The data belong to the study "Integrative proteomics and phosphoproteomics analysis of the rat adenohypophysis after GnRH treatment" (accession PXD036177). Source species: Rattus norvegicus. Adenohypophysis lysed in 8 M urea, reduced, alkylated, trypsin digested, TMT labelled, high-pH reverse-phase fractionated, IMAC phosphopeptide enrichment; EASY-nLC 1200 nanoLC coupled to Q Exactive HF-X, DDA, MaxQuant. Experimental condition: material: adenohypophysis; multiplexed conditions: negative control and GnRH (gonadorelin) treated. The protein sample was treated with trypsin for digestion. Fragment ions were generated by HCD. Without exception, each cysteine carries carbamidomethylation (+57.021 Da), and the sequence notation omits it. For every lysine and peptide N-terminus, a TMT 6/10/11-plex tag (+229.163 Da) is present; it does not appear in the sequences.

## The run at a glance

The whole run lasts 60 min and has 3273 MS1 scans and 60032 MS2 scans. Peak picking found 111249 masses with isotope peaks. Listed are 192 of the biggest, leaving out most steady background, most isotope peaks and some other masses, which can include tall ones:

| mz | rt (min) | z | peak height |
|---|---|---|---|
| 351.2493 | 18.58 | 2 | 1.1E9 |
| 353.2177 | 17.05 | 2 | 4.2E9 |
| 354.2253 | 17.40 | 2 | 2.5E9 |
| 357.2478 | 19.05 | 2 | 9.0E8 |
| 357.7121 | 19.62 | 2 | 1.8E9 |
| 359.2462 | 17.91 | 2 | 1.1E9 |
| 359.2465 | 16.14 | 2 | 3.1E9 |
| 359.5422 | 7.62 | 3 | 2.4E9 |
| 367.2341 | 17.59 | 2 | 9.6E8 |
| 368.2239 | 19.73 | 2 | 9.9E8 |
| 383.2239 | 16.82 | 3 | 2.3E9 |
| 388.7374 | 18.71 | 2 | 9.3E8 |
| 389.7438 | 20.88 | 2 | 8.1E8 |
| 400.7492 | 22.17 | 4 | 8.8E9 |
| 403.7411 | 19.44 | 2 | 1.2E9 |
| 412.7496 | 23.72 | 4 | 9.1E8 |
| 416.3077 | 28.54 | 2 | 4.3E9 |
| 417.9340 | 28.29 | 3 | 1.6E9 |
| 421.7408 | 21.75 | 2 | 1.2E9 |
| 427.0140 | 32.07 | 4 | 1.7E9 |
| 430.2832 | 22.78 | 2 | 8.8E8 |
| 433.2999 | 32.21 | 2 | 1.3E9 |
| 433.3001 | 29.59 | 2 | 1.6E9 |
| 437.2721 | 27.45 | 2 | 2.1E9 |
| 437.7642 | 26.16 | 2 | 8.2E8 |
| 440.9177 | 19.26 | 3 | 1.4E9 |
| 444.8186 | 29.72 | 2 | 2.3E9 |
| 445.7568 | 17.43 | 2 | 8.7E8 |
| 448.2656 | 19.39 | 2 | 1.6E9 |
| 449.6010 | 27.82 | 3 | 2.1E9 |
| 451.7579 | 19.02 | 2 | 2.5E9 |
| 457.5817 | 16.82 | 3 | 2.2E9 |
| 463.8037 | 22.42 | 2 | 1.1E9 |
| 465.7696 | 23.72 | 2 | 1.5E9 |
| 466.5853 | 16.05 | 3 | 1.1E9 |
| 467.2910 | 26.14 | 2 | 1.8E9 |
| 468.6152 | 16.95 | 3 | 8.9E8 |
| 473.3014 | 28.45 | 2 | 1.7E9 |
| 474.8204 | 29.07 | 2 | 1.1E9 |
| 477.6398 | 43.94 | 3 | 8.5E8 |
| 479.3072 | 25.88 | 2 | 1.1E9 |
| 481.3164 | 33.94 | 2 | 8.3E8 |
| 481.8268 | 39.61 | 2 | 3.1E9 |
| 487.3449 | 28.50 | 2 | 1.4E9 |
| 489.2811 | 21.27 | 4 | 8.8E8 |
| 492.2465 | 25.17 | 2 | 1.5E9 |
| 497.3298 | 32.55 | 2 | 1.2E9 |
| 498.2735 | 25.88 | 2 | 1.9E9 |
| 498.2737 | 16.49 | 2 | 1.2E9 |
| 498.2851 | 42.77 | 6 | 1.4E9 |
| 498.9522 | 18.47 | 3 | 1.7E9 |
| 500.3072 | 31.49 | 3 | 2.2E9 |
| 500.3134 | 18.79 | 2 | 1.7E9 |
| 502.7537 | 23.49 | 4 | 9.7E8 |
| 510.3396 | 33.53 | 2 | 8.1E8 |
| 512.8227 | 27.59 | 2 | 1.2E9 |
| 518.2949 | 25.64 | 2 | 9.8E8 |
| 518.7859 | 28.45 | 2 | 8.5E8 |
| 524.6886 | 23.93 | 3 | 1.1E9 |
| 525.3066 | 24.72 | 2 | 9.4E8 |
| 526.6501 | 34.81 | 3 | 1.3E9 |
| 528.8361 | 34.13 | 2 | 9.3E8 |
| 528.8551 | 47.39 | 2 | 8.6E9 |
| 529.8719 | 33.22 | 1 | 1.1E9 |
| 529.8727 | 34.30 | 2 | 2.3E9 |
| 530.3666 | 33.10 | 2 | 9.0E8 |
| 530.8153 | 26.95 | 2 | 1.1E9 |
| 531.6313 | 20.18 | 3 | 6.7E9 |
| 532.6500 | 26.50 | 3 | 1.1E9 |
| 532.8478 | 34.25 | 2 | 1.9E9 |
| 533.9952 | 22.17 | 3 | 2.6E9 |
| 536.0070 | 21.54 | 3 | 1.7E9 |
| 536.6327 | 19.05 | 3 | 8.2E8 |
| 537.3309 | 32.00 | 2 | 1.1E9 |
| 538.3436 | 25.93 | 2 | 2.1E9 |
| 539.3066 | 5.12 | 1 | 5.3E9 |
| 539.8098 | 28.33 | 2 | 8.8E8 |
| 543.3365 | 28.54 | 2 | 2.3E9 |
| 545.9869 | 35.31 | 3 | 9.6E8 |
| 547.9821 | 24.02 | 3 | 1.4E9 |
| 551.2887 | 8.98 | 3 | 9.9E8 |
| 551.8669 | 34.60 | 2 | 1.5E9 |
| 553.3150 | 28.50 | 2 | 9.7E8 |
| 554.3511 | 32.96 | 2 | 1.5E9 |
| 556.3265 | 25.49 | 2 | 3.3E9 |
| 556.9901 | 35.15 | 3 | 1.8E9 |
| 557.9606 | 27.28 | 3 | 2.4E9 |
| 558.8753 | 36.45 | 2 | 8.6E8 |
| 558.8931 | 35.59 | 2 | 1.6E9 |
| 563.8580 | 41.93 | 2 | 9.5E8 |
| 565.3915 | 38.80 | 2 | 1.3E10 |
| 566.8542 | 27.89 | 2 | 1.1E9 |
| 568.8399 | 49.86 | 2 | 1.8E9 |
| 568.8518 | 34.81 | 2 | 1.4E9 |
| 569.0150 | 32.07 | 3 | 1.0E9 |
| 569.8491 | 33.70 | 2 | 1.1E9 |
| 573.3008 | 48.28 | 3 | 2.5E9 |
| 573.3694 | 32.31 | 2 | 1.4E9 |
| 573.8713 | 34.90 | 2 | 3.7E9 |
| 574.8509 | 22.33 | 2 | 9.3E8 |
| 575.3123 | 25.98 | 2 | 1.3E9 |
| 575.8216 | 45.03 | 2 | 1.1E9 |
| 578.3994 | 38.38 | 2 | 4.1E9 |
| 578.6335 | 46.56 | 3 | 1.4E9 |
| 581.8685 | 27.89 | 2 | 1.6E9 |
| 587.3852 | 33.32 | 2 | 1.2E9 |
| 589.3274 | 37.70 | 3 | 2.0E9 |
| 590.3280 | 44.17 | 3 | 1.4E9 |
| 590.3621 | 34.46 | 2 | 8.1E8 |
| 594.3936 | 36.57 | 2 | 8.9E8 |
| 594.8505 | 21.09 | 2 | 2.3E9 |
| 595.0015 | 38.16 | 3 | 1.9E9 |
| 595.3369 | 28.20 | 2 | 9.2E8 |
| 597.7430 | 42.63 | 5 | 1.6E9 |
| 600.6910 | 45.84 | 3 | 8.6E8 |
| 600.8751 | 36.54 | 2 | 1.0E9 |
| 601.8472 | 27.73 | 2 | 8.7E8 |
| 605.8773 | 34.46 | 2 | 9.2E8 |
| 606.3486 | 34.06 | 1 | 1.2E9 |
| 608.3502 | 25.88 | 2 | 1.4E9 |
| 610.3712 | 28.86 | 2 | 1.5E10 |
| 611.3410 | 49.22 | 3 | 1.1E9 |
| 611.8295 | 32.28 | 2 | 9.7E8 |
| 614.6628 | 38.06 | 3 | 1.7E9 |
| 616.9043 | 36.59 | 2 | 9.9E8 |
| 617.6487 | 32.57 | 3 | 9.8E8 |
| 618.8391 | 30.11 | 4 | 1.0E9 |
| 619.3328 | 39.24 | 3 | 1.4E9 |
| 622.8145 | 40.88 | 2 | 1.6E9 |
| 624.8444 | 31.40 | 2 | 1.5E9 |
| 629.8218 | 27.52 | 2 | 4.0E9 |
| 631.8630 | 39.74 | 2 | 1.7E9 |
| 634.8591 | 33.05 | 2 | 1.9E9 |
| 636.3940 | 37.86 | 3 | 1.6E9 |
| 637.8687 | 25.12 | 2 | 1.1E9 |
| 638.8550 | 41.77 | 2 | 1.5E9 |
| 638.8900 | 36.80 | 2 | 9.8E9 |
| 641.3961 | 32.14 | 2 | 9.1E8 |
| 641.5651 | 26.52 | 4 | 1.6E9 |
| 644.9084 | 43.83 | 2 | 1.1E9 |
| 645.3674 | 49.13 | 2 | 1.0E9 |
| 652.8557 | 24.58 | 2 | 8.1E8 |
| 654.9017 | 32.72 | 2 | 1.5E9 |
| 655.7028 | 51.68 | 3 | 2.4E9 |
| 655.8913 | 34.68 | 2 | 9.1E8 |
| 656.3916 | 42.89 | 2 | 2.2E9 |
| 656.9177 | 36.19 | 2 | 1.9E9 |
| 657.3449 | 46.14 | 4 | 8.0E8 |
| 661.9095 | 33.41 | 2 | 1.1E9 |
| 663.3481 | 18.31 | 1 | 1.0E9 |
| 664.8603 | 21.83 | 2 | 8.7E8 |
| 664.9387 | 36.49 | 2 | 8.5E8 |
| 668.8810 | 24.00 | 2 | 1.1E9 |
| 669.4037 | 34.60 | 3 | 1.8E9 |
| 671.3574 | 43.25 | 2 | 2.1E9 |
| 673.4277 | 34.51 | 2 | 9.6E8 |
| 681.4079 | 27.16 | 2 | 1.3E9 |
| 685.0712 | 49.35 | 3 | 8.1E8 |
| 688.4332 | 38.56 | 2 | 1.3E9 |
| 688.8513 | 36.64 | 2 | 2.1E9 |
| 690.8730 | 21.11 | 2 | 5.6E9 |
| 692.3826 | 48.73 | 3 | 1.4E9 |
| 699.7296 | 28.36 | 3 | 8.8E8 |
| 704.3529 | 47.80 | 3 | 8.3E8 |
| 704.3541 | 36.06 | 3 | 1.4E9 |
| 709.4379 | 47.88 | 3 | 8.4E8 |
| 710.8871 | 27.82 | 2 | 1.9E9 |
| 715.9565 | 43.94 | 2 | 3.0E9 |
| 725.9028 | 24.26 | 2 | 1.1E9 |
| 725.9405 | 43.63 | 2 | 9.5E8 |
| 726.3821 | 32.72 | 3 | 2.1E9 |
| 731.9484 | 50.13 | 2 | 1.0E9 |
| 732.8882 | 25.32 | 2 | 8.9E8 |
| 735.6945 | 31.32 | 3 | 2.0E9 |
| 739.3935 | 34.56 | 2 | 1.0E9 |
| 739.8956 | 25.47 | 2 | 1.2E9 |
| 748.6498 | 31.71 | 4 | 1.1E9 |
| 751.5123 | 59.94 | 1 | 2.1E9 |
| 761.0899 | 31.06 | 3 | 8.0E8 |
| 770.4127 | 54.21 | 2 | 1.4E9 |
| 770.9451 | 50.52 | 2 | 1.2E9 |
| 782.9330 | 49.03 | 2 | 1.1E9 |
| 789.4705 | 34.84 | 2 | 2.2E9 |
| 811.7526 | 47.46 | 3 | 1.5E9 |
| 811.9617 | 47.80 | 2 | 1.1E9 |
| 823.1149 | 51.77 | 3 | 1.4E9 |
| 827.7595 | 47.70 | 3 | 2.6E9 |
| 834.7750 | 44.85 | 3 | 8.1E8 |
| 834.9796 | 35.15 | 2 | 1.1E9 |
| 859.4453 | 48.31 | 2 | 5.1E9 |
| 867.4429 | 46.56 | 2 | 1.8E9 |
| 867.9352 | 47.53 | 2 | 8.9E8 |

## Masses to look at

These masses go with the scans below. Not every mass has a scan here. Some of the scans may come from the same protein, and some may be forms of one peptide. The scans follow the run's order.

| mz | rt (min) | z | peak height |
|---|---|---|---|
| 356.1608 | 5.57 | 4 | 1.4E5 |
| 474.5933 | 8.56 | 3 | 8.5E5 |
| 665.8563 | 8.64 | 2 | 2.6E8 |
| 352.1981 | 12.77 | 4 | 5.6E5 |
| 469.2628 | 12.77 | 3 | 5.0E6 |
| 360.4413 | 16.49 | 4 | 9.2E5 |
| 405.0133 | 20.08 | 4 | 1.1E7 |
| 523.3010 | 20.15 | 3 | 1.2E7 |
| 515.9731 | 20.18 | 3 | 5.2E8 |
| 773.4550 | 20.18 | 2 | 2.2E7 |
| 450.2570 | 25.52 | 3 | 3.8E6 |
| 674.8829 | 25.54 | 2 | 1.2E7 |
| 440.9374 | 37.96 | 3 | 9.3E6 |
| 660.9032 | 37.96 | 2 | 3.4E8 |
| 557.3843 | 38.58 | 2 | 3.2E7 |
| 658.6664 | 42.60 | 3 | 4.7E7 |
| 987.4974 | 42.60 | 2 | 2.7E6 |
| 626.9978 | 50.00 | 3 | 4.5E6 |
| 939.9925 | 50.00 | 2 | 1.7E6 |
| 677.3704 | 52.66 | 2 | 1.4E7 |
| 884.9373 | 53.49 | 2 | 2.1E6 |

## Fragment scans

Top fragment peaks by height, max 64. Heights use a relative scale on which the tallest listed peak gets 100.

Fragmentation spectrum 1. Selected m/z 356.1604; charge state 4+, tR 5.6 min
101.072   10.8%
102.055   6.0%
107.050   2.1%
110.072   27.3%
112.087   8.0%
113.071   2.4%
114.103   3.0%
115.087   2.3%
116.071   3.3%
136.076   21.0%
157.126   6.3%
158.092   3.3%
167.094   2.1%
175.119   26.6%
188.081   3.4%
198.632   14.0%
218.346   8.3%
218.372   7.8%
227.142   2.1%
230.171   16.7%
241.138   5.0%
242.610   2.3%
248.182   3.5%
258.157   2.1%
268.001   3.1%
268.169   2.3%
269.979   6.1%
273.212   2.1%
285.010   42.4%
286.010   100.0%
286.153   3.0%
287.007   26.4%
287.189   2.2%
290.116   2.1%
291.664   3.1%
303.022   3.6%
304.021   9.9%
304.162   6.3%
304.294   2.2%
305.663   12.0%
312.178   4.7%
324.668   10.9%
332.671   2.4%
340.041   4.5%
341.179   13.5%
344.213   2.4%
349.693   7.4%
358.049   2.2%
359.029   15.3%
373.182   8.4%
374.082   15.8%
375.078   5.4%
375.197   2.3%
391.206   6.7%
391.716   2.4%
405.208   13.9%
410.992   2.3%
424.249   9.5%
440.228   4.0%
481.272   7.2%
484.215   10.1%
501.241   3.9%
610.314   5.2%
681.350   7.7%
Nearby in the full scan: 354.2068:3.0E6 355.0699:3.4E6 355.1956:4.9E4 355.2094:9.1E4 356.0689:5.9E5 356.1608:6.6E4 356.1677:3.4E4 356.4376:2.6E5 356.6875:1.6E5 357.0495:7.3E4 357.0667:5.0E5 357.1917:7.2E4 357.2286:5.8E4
Best hit: unidentified

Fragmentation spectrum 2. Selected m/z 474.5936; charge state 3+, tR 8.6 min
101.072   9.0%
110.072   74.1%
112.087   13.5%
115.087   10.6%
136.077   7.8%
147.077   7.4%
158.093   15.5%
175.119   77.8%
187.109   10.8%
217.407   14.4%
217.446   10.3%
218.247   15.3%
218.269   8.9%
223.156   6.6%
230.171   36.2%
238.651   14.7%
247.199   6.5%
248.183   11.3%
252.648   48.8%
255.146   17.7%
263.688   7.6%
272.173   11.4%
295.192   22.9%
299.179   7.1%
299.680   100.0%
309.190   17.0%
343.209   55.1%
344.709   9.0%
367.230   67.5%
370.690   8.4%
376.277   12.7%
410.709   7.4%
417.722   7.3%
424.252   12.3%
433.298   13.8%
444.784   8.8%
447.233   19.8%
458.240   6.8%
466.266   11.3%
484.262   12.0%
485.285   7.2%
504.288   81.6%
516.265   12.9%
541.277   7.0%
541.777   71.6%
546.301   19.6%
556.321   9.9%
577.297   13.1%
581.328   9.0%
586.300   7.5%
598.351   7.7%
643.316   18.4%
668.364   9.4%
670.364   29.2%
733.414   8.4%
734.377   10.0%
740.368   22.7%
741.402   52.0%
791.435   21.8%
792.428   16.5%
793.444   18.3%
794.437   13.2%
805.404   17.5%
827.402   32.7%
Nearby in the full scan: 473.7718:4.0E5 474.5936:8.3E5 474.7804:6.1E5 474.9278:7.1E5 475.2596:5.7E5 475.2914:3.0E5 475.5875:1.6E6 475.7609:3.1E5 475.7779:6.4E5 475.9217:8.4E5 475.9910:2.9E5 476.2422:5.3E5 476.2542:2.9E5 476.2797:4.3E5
Best hit: HHIANANLM[+15.9949]R (0.95)
From: Deoxyhypusine synthase (Dhps, Q6AY53)
Fragment assignments: imm H = 110.072, imm R-NH3 = 112.087, y1-NH3 = 158.093, y1 = 175.119, intact tag = 230.171, b2 2+ = 252.648, b3 2+ = 309.190, b4 2+ = 344.709, b1 = 367.230, y4-CH4SO = 485.285, b2 = 504.288, y5-CH4SO = 556.321, y6-CH4SO = 670.364, y7-CH4SO = 741.402, y7 = 805.404

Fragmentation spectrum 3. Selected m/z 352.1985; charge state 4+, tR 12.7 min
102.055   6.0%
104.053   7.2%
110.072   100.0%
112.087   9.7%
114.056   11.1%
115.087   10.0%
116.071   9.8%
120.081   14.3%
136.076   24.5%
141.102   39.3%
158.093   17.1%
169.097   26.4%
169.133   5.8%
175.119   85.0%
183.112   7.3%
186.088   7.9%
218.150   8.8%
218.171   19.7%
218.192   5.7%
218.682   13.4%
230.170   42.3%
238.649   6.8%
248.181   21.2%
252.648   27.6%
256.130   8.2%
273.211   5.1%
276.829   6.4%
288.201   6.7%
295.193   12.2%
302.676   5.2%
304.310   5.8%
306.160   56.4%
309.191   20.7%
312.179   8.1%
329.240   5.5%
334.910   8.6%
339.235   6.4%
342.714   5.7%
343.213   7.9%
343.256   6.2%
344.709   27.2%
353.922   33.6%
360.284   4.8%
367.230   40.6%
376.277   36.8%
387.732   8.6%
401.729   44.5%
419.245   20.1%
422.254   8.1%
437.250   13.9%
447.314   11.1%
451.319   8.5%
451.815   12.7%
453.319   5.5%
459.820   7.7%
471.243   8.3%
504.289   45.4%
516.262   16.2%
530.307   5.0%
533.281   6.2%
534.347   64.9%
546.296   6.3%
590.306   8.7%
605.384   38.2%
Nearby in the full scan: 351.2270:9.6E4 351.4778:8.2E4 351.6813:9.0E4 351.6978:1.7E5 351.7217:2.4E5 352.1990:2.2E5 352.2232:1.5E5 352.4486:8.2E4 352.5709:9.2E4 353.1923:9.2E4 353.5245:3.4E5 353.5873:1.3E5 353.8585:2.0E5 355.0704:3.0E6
Relative to scan 2, this peptide measures about 15.99 Da lighter. Recurring here: scan 2's b1, b2, b2 2+, b3 2+, b4 2+ and y1.
Best hit: HHIANANLMR (0.99)
From: Deoxyhypusine synthase (Dhps, Q6AY53)
Fragment assignments: imm M = 104.053, imm H = 110.072, imm R-NH3 = 112.087, y1-NH3 = 158.093, y1 = 175.119, int(AN) = 186.088, intact tag = 230.170, b2 2+ = 252.648, y2 = 306.160, b3 2+ = 309.191, a1 = 339.235, b4 2+ = 344.709, b1 = 367.230, b5 2+ = 401.729, y3 = 419.245, b6 2+ = 437.250, b2 = 504.289, y4-NH3 = 516.262

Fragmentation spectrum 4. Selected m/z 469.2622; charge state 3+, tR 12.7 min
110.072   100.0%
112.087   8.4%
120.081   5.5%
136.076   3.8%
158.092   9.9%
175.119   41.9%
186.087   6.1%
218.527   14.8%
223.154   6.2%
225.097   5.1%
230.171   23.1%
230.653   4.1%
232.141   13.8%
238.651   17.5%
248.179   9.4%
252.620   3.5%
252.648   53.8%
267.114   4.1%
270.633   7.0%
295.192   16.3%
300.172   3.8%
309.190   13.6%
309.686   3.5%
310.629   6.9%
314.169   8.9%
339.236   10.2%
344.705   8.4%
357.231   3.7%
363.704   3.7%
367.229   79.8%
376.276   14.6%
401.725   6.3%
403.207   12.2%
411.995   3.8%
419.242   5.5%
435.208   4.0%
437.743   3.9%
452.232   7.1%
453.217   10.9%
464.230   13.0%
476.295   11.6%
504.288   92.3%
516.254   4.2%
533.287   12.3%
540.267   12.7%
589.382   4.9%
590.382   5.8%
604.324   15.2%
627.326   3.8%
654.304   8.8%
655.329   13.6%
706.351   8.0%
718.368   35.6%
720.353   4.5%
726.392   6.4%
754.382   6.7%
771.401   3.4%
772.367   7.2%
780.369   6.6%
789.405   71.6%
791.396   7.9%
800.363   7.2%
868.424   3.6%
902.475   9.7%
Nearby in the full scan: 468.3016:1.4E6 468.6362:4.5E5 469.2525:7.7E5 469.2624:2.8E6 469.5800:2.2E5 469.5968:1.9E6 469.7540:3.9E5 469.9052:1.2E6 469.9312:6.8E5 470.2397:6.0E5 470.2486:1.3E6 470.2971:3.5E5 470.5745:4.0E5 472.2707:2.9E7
The same neutral mass as scan 3, in a different charge state and at about the same time. Shared peaks include that scan's b1, b2, b2 2+, b3 2+, b4 2+, y1 and y3.
Best hit: HHIANANLMR (0.99)
From: Deoxyhypusine synthase (Dhps, Q6AY53)
Fragment assignments: imm H = 110.072, imm R-NH3 = 112.087, y1-NH3 = 158.092, y1 = 175.119, int(AN) = 186.087, intact tag = 230.171, b2 2+ = 252.648, b3 2+ = 309.190, a1 = 339.236, b4 2+ = 344.705, b1 = 367.229, y3 = 419.242, a2 = 476.295, b2 = 504.288, y4 = 533.287, a3 = 589.382, y5 = 604.324, y6 = 718.368, y7 = 789.405

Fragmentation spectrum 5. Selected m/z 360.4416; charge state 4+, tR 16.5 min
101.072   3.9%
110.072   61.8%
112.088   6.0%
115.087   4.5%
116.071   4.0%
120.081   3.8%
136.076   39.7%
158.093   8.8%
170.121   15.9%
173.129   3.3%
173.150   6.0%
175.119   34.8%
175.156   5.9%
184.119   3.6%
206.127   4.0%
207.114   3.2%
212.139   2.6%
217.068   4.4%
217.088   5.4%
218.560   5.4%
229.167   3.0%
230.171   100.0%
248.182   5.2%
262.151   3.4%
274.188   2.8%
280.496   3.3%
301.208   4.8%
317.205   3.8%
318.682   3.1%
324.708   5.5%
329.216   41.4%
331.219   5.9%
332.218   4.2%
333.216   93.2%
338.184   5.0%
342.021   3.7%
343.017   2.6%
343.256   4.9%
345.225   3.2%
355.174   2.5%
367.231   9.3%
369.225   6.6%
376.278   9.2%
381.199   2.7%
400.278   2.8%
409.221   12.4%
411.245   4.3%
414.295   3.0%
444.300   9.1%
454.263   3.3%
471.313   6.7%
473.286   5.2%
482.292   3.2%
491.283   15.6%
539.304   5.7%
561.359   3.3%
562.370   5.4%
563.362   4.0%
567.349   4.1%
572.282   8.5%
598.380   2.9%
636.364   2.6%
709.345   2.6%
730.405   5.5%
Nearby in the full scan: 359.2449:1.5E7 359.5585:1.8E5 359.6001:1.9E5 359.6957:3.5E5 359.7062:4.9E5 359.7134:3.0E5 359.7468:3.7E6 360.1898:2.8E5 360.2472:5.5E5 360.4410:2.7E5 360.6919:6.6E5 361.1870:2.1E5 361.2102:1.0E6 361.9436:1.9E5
Best hit: HSLYHYAYR (0.99)
From: Calcium-independent phospholipase A2-gamma (Pnpla8, D3ZRC4)
Fragment assignments: imm H = 110.072, imm R-NH3 = 112.088, imm Y = 136.076, y1-NH3 = 158.093, y1 = 175.119, b1 2+ = 184.119, intact tag = 230.171, y2 = 338.184, y5 2+ = 355.174, b1 = 367.231, y3 = 409.221, b2 = 454.263, b3 = 567.349, y4 = 572.282, y5 = 709.345, b4 = 730.405

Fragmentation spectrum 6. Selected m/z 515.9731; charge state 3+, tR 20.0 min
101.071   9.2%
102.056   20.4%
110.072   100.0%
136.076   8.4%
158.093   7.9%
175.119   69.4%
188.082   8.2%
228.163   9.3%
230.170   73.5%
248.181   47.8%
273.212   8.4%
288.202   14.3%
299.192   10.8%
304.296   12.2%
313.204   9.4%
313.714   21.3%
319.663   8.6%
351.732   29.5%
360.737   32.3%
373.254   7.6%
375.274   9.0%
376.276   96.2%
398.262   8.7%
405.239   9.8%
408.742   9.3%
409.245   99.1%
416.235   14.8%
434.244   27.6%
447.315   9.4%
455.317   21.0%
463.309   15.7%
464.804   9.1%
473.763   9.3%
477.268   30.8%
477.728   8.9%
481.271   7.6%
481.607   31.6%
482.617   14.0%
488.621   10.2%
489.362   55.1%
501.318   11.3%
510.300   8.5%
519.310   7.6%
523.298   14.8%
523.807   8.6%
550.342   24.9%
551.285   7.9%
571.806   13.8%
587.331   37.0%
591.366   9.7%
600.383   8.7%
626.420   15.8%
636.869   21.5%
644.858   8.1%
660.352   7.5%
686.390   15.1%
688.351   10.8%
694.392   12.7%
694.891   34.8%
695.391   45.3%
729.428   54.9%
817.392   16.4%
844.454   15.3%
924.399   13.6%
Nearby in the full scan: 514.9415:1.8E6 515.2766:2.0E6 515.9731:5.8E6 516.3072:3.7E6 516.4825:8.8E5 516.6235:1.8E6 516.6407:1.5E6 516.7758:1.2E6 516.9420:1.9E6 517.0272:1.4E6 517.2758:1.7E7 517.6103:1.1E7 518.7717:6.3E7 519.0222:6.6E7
Best hit: KDDEVQVVR (0.99)
From: Large ribosomal subunit protein uL24 (Rpl26, P12749)
Fragment assignments: imm Q = 101.071, imm E = 102.056, y1-NH3 = 158.093, y1 = 175.119, intact tag = 230.170, b2 2+ = 351.732, y3 = 373.254, b3 2+ = 409.245, b4 2+ = 473.763, y4 = 501.318, parent-NH3 3+ = 510.300, b5 2+ = 523.298, b6 2+ = 587.331, y5 = 600.383, b7 2+ = 636.869, b8 2+ = 686.390, y6 = 729.428, y7 = 844.454

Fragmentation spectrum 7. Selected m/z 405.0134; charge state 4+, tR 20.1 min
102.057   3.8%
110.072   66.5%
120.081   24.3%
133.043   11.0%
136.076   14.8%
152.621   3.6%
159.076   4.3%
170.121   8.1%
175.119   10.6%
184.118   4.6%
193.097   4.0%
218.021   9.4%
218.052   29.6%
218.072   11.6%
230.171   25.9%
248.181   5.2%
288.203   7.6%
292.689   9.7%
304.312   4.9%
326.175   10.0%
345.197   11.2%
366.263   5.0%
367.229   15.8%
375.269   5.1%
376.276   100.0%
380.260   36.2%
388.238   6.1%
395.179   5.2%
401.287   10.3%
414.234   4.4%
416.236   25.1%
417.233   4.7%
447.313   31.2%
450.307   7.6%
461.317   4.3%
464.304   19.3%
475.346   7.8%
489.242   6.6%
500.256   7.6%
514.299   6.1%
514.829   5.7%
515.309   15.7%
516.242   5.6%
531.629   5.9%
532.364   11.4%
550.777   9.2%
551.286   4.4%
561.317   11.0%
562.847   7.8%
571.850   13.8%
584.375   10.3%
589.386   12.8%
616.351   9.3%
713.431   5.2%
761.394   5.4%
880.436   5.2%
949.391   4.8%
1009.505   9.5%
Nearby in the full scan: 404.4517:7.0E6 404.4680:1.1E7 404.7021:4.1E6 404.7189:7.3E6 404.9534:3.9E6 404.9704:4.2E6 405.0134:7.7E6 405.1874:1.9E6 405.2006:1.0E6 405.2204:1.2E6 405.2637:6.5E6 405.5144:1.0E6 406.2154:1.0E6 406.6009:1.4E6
Best hit: no peptide assigned

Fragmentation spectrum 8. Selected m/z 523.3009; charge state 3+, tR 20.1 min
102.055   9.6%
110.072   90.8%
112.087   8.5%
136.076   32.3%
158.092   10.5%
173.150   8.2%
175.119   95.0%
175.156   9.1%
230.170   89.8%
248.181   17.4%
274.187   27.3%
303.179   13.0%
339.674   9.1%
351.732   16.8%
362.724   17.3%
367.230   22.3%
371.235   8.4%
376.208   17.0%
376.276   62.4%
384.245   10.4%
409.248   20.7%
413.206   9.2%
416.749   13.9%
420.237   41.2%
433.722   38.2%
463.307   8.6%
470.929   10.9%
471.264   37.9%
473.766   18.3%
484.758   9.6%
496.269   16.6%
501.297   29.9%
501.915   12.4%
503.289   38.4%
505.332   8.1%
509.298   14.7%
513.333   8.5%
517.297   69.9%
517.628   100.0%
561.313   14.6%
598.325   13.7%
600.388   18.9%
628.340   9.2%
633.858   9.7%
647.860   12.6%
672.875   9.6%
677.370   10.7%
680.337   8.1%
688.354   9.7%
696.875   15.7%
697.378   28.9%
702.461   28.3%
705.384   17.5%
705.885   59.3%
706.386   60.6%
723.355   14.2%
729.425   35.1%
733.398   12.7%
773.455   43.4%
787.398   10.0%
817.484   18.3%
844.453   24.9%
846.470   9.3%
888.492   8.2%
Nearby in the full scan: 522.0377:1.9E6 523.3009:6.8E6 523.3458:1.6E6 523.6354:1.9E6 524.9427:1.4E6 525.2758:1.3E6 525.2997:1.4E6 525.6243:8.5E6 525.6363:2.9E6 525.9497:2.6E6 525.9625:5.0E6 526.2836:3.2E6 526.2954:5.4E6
Compared with scan 6, this peptide measures about 21.98 Da heavier. Recurring here: that scan's b2 2+, b3 2+, y1 and y5. Moved by the same mass, divided by the ion's charge: that scan's b4 2+ to 484.758, b6 2+ to 598.325, b7 2+ to 647.860, b8 2+ to 697.378.
Best hit: KDDEVQVVR with a sodium ion in place of a proton (+21.982 Da) (unlocalised) (0.90)
From: Large ribosomal subunit protein uL24 (Rpl26, P12749)
Fragment assignments: imm R-NH3 = 112.087, y1-NH3 = 158.092, y1 = 175.119, intact tag = 230.170, y2 = 274.187, b2 2+ = 351.732, y6 2+ = 376.208, b3 2+ = 409.248, y7 2+ = 433.722, b4 2+ = 484.758, parent-H2O 3+ = 517.297, parent-NH3 3+ = 517.628, b6 2+ = 598.325, y5 = 600.388, b7 2+ = 647.860, b8 2+ = 697.378, b2 = 702.461, y6-H2O = 733.398, b3 = 817.484

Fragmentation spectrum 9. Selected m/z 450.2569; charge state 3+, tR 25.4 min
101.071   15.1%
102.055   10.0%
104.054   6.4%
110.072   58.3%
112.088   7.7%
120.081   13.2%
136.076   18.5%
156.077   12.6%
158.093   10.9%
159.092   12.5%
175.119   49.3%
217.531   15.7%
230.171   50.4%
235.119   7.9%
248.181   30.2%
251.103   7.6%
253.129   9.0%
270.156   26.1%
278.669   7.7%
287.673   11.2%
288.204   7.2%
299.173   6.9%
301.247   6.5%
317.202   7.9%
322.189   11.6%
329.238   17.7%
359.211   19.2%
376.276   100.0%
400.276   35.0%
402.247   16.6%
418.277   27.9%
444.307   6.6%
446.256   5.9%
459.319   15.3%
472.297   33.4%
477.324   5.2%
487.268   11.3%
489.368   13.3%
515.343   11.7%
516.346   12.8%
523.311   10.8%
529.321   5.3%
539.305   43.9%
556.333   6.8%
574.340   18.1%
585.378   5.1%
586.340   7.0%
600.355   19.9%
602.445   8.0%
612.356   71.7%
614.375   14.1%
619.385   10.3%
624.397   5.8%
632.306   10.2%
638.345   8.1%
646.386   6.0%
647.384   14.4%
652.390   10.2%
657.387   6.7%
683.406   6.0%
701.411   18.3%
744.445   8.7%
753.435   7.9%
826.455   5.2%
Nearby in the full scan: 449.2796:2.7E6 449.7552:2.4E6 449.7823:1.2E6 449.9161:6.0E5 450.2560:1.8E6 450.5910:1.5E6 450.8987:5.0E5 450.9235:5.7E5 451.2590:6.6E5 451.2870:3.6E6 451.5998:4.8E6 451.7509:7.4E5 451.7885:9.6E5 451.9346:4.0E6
Best hit: VAPDVDM[+15.9949]K (0.99)
From: Aminoacylase-1A (Acy1a, Q6AYS7) (or a close relative)
Fragment assignments: imm M = 104.054, intact tag = 230.171, a1 = 301.247, b1 = 329.238, y1 = 376.276, b2 = 400.276, y2 = 523.311, y3-CH4SO = 574.340, b4 = 612.356, y3 = 638.345, b6 = 826.455

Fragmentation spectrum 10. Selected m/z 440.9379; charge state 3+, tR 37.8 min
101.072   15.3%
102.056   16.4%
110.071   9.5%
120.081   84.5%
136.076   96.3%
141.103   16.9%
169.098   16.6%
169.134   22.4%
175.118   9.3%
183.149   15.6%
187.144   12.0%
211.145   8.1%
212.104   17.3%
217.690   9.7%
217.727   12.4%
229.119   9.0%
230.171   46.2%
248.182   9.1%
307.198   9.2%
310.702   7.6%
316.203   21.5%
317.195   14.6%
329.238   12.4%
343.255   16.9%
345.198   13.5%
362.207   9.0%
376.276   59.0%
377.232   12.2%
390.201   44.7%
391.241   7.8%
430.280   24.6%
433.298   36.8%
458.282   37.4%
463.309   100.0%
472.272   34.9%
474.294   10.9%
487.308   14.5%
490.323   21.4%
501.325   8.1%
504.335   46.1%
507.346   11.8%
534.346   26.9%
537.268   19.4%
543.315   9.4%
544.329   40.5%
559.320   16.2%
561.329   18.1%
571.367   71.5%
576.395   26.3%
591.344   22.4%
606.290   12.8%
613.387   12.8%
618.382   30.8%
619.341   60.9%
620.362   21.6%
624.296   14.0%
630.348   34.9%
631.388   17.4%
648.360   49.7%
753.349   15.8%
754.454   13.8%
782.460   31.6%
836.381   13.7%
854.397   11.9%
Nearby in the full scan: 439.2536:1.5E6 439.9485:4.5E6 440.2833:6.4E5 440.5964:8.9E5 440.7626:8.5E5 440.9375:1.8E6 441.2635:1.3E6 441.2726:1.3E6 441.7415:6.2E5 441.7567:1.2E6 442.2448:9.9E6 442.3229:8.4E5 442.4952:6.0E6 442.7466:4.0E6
Best hit: IMSSPLSK (0.99)
From: Large ribosomal subunit protein uL24 (Rpl26, P12749)
Fragment assignments: intact tag = 230.171, b1 = 343.255, y1 = 376.276, y2 = 463.309, b2 = 474.294, b3-H2O = 543.315, b3 = 561.329, y3 = 576.395, a4 = 620.362, b4-H2O = 630.348, b4 = 648.360

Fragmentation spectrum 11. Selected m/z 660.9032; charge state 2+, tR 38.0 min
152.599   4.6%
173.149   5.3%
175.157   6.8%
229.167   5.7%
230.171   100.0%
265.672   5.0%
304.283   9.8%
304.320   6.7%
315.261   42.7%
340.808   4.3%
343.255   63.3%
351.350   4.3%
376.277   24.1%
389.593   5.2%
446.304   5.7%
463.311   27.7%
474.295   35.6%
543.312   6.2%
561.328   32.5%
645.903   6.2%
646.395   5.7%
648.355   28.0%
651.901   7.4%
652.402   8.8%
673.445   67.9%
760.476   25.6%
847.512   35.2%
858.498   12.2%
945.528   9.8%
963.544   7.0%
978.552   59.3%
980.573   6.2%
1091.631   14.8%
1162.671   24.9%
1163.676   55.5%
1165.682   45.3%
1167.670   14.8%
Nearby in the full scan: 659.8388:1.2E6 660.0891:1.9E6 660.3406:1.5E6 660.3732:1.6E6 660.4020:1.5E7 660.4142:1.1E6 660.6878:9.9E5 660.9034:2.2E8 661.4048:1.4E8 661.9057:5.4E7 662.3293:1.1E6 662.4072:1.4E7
Same neutral mass as scan 10, in a different charge state and at about the same time. Shared peaks include scan 10's b1, b2, b3, b4, y1 and y2.
Best hit: IMSSPLSK (0.99)
From: Large ribosomal subunit protein uL24 (Rpl26, P12749)
Fragment assignments: intact tag = 230.171, a1 = 315.261, b1 = 343.255, y1 = 376.277, a2 = 446.304, y2 = 463.311, b2 = 474.295, b3-H2O = 543.312, b3 = 561.328, b4 = 648.355, parent-H2O 2+ = 651.901, parent-H2O 2+ iso1 = 652.402, y4 = 673.445, y5 = 760.476, y6 = 847.512, b6 = 858.498, b7 = 945.528, y7 = 978.552

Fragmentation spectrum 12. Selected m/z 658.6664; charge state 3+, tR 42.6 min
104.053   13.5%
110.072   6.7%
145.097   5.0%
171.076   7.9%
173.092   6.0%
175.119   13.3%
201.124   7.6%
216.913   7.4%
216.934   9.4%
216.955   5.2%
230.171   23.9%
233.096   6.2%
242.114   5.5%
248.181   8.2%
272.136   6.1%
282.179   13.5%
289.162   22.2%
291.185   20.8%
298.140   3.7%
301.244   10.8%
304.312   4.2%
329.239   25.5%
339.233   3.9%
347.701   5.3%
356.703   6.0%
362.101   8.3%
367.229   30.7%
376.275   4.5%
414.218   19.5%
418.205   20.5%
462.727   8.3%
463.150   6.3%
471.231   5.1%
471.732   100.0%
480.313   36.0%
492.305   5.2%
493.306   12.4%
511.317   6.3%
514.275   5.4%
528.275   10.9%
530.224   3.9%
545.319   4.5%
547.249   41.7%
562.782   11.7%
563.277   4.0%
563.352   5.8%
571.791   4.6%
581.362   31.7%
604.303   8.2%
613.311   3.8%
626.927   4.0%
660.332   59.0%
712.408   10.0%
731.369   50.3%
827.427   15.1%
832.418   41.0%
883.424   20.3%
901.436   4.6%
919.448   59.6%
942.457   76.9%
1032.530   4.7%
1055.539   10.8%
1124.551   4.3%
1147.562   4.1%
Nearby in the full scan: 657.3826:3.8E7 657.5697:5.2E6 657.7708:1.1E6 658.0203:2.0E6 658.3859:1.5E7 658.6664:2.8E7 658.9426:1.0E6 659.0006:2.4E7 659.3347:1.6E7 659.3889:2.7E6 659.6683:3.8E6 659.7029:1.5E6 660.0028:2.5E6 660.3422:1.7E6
Best hit: HITMDDLSTALEENR (0.99)
From: Branched-chain-amino-acid aminotransferase, cytosolic (Bcat1, P54690)
Fragment assignments: imm M = 104.053, imm H = 110.072, int(TA-CO) = 145.097, int(TA) = 173.092, y1 = 175.119, int(LS) = 201.124, intact tag = 230.171, int(TM) = 233.096, y2-NH3 = 272.136, b3-H2O 2+ = 282.179, y2 = 289.162, b3 2+ = 291.185, a1 = 339.233, b4-H2O 2+ = 347.701, b4 2+ = 356.703, int(MDD) = 362.101, b1 = 367.229, b5 2+ = 414.218, y3 = 418.205, b6-H2O 2+ = 462.727, int(TMDD) = 463.150, b6 2+ = 471.732, b2 = 480.313, b7 2+ = 528.275, y4-NH3 = 530.224, y4 = 547.249, b8-H2O 2+ = 562.782, b3-H2O = 563.352, b8 2+ = 571.791, b3 = 581.362, b9-H2O 2+ = 613.311, y5 = 660.332, b4 = 712.408, y6 = 731.369, b5 = 827.427, y7 = 832.418, y8-H2O = 901.436, y8 = 919.448, b6 = 942.457, y9 = 1032.530, b7 = 1055.539, y10 = 1147.562

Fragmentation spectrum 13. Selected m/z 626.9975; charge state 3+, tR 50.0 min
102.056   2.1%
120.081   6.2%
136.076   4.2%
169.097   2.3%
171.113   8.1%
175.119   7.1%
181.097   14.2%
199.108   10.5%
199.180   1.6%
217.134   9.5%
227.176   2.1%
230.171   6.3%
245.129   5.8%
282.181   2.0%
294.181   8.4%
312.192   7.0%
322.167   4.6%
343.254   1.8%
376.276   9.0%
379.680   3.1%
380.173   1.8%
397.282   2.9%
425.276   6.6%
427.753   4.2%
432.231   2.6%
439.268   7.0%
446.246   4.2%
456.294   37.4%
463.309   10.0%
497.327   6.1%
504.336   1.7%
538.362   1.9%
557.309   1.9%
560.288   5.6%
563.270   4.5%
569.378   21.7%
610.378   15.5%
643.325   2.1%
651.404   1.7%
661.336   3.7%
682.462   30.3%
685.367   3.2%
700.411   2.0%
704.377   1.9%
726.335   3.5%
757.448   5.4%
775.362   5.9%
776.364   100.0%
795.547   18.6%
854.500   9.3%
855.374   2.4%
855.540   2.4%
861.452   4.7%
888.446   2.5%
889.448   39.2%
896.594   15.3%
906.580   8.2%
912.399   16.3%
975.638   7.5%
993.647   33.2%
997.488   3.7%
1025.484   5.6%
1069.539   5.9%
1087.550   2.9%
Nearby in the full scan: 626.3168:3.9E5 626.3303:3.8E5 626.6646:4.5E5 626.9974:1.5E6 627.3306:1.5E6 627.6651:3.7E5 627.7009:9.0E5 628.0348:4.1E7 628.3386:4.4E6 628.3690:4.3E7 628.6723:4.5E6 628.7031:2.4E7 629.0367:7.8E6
Best hit: SDMYEGLPFFSK (0.99)
From: Calcium-independent phospholipase A2-gamma (Pnpla8, D3ZRC4)
Fragment assignments: imm E = 102.056, imm F = 120.081, imm Y = 136.076, intact tag = 230.171, y1 = 376.276, y5 2+ = 427.753, b2 = 432.231, y2 = 463.309, b3 = 563.270, y3 = 610.378, b4 = 726.335, y4 = 757.448, y5 = 854.500, b5 = 855.374, b6 = 912.399, a7 = 997.488, b7 = 1025.484

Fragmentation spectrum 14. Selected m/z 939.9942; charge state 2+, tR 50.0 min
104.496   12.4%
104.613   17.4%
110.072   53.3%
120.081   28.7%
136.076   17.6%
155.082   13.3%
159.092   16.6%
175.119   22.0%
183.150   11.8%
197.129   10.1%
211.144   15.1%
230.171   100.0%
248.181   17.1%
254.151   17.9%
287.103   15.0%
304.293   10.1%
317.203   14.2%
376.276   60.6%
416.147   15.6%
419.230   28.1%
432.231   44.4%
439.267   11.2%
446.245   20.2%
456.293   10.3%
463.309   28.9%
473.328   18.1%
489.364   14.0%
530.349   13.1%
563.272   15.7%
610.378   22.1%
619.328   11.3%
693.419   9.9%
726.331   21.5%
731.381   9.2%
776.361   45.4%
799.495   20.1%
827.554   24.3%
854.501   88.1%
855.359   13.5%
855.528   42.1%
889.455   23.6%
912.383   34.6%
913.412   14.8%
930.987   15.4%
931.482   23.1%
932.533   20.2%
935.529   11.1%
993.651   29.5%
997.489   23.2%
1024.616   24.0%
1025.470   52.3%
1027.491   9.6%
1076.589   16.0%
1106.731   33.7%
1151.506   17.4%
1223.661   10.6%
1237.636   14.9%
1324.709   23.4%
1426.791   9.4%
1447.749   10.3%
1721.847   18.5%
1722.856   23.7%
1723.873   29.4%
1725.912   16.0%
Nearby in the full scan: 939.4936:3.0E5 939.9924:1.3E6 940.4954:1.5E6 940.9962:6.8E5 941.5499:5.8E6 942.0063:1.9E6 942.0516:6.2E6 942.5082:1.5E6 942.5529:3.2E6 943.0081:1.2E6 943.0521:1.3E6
The same neutral mass as scan 13, in a different charge state and at about the same time. Shared peaks include scan 13's b3, b4, b6, b7, y1, y2, y3 and y5.
Best hit: SDMYEGLPFFSK (0.99)
From: Calcium-independent phospholipase A2-gamma (Pnpla8, D3ZRC4)
Fragment assignments: imm F = 120.081, imm Y = 136.076, intact tag = 230.171, b1 = 317.203, y1 = 376.276, b2 = 432.231, y2 = 463.309, b3 = 563.272, y3 = 610.378, b4 = 726.331, y5 = 854.501, b6 = 912.383, parent-H2O 2+ = 930.987, parent-NH3 2+ = 931.482, a7 = 997.489, y7 = 1024.616, b7 = 1025.470, y10 = 1447.749

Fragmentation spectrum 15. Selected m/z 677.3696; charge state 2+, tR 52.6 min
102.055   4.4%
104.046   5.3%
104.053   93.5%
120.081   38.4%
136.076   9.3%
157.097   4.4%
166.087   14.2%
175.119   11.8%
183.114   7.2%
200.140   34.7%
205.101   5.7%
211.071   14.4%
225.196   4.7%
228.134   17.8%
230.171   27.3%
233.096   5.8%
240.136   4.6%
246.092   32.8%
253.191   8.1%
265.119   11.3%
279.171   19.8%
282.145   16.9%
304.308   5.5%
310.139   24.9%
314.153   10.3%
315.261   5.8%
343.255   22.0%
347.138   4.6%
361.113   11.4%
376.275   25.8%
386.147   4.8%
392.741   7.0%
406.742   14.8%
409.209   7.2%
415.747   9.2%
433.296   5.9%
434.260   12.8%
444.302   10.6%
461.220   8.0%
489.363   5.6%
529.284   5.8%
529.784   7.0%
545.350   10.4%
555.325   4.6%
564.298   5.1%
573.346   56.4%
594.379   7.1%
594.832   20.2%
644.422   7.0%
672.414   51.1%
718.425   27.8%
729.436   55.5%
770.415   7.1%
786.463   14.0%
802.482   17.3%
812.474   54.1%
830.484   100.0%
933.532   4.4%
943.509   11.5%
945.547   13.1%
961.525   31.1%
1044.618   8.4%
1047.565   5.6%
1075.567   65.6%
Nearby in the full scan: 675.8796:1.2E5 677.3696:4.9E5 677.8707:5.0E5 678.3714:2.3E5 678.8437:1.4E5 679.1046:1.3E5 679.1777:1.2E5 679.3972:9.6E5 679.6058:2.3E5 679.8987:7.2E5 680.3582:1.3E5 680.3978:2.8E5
Best hit: ITEVGTMNLF (0.50); else LTEVGTMNIF (0.50)
The I/L forms fit the peaks equally well.
From: Branched-chain-amino-acid aminotransferase, cytosolic (Bcat1, P54690) (or a close relative)
Fragment assignments under the best match: imm E = 102.055, imm M = 104.053, imm F = 120.081, int(VG) = 157.097, y1 = 166.087, int(NL-CO) = 200.140, int(TM-CO) = 205.101, int(NL) = 228.134, intact tag = 230.171, int(TM) = 233.096, int(MN) = 246.092, y2 = 279.171, a1 = 315.261, b1 = 343.255, int(TMN) = 347.138, b2 = 444.302, a3 = 545.350, b3 = 573.346, a4 = 644.422, b4 = 672.414, b5 = 729.436, b6-H2O = 812.474, b6 = 830.484, a7 = 933.532, b7-H2O = 943.509, b7 = 961.525, b8 = 1075.567

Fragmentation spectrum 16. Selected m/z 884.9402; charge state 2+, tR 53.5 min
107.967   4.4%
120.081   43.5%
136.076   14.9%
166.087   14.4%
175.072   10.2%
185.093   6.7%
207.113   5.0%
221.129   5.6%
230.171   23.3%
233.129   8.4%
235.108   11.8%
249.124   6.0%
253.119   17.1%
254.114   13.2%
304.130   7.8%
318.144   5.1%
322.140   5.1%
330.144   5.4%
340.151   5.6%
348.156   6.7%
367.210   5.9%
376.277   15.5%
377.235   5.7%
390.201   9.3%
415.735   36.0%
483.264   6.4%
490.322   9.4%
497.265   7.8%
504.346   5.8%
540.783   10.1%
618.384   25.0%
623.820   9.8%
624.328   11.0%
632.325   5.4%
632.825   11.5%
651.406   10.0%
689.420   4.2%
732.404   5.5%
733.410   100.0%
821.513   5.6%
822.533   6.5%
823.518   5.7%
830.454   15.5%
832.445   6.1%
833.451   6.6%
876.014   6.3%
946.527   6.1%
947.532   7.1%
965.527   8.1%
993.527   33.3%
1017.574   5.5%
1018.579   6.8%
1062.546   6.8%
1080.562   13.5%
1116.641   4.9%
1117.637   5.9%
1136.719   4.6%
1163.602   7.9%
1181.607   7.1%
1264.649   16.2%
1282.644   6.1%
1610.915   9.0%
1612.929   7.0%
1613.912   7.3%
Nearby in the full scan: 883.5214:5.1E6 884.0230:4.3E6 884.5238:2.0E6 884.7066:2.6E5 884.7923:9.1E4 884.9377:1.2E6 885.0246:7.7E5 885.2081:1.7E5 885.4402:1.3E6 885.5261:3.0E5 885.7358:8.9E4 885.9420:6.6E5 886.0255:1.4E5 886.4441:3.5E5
Best hit: FLQDPYSTTFSSF (0.99)
From: TBC1 domain family member 17 (Tbc1d17, A6JAS9)
Fragment assignments: imm F = 120.081, imm Y = 136.076, y1 = 166.087, int(SS) = 175.072, int(TF-CO) = 221.129, intact tag = 230.171, y2-H2O = 235.108, int(TF) = 249.124, y2 = 253.119, y3-H2O = 322.140, int(PYS-H2O) = 330.144, y3 = 340.151, int(PYS) = 348.156, b1 = 377.235, b2 = 490.322, b3 = 618.384, b4 = 733.410, a6 = 965.527, b6 = 993.527, b7-H2O = 1062.546, b7 = 1080.562, b8-H2O = 1163.602, b8 = 1181.607, b9-H2O = 1264.649, b9 = 1282.644

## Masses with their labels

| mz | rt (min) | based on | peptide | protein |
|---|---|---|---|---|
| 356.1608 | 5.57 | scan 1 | not assigned | - |
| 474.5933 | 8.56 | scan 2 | HHIANANLM[+15.9949]R | Dhps |
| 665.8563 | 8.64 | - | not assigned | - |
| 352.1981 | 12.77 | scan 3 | HHIANANLMR | Dhps |
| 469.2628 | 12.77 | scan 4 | HHIANANLMR | Dhps |
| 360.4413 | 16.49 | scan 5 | HSLYHYAYR | Pnpla8 |
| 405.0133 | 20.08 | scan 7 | not assigned | - |
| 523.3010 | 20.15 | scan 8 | KDDEVQVVR and a sodium ion in place of a proton (+21.982 Da), position not fixed by the fragments | Rpl26 |
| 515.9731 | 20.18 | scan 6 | KDDEVQVVR | Rpl26 |
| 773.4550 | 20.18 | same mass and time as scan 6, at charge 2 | KDDEVQVVR | Rpl26 |
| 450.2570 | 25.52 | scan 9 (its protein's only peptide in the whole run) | VAPDVDM[+15.9949]K | Acy1a (or a close relative) (rests on one peptide) |
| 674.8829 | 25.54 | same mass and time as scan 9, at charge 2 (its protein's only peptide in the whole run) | VAPDVDM[+15.9949]K | Acy1a (or a close relative) (rests on one peptide) |
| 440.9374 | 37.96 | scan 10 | IMSSPLSK | Rpl26 |
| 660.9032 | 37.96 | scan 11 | IMSSPLSK | Rpl26 |
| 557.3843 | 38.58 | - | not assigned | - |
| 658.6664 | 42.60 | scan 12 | HITMDDLSTALEENR | Bcat1 |
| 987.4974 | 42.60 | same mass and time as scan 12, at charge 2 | HITMDDLSTALEENR | Bcat1 |
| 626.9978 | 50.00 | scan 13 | SDMYEGLPFFSK | Pnpla8 |
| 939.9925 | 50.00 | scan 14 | SDMYEGLPFFSK | Pnpla8 |
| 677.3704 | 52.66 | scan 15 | ITEVGTMNLF (I or L uncertain) | Bcat1 (or a close relative) |
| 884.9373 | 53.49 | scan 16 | FLQDPYSTTFSSF | Tbc1d17 |

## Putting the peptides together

- Scans 5, 13 and 14: 2 peptides of Calcium-independent phospholipase A2-gamma (Pnpla8, D3ZRC4). These scans cover residues 185-193 and 764-775 of its 776 residues.
- Scans 6, 8, 10 and 11: 2 peptides of Large ribosomal subunit protein uL24 (Rpl26, P12749). These scans cover residues 29-36 and 51-59 of its 145 residues.
- Scans 12 and 15: 2 peptides of Branched-chain-amino-acid aminotransferase, cytosolic (Bcat1, P54690). These scans cover residues 280-289 and 335-349 of its 411 residues. 1 of the peptides could also come from a close relative.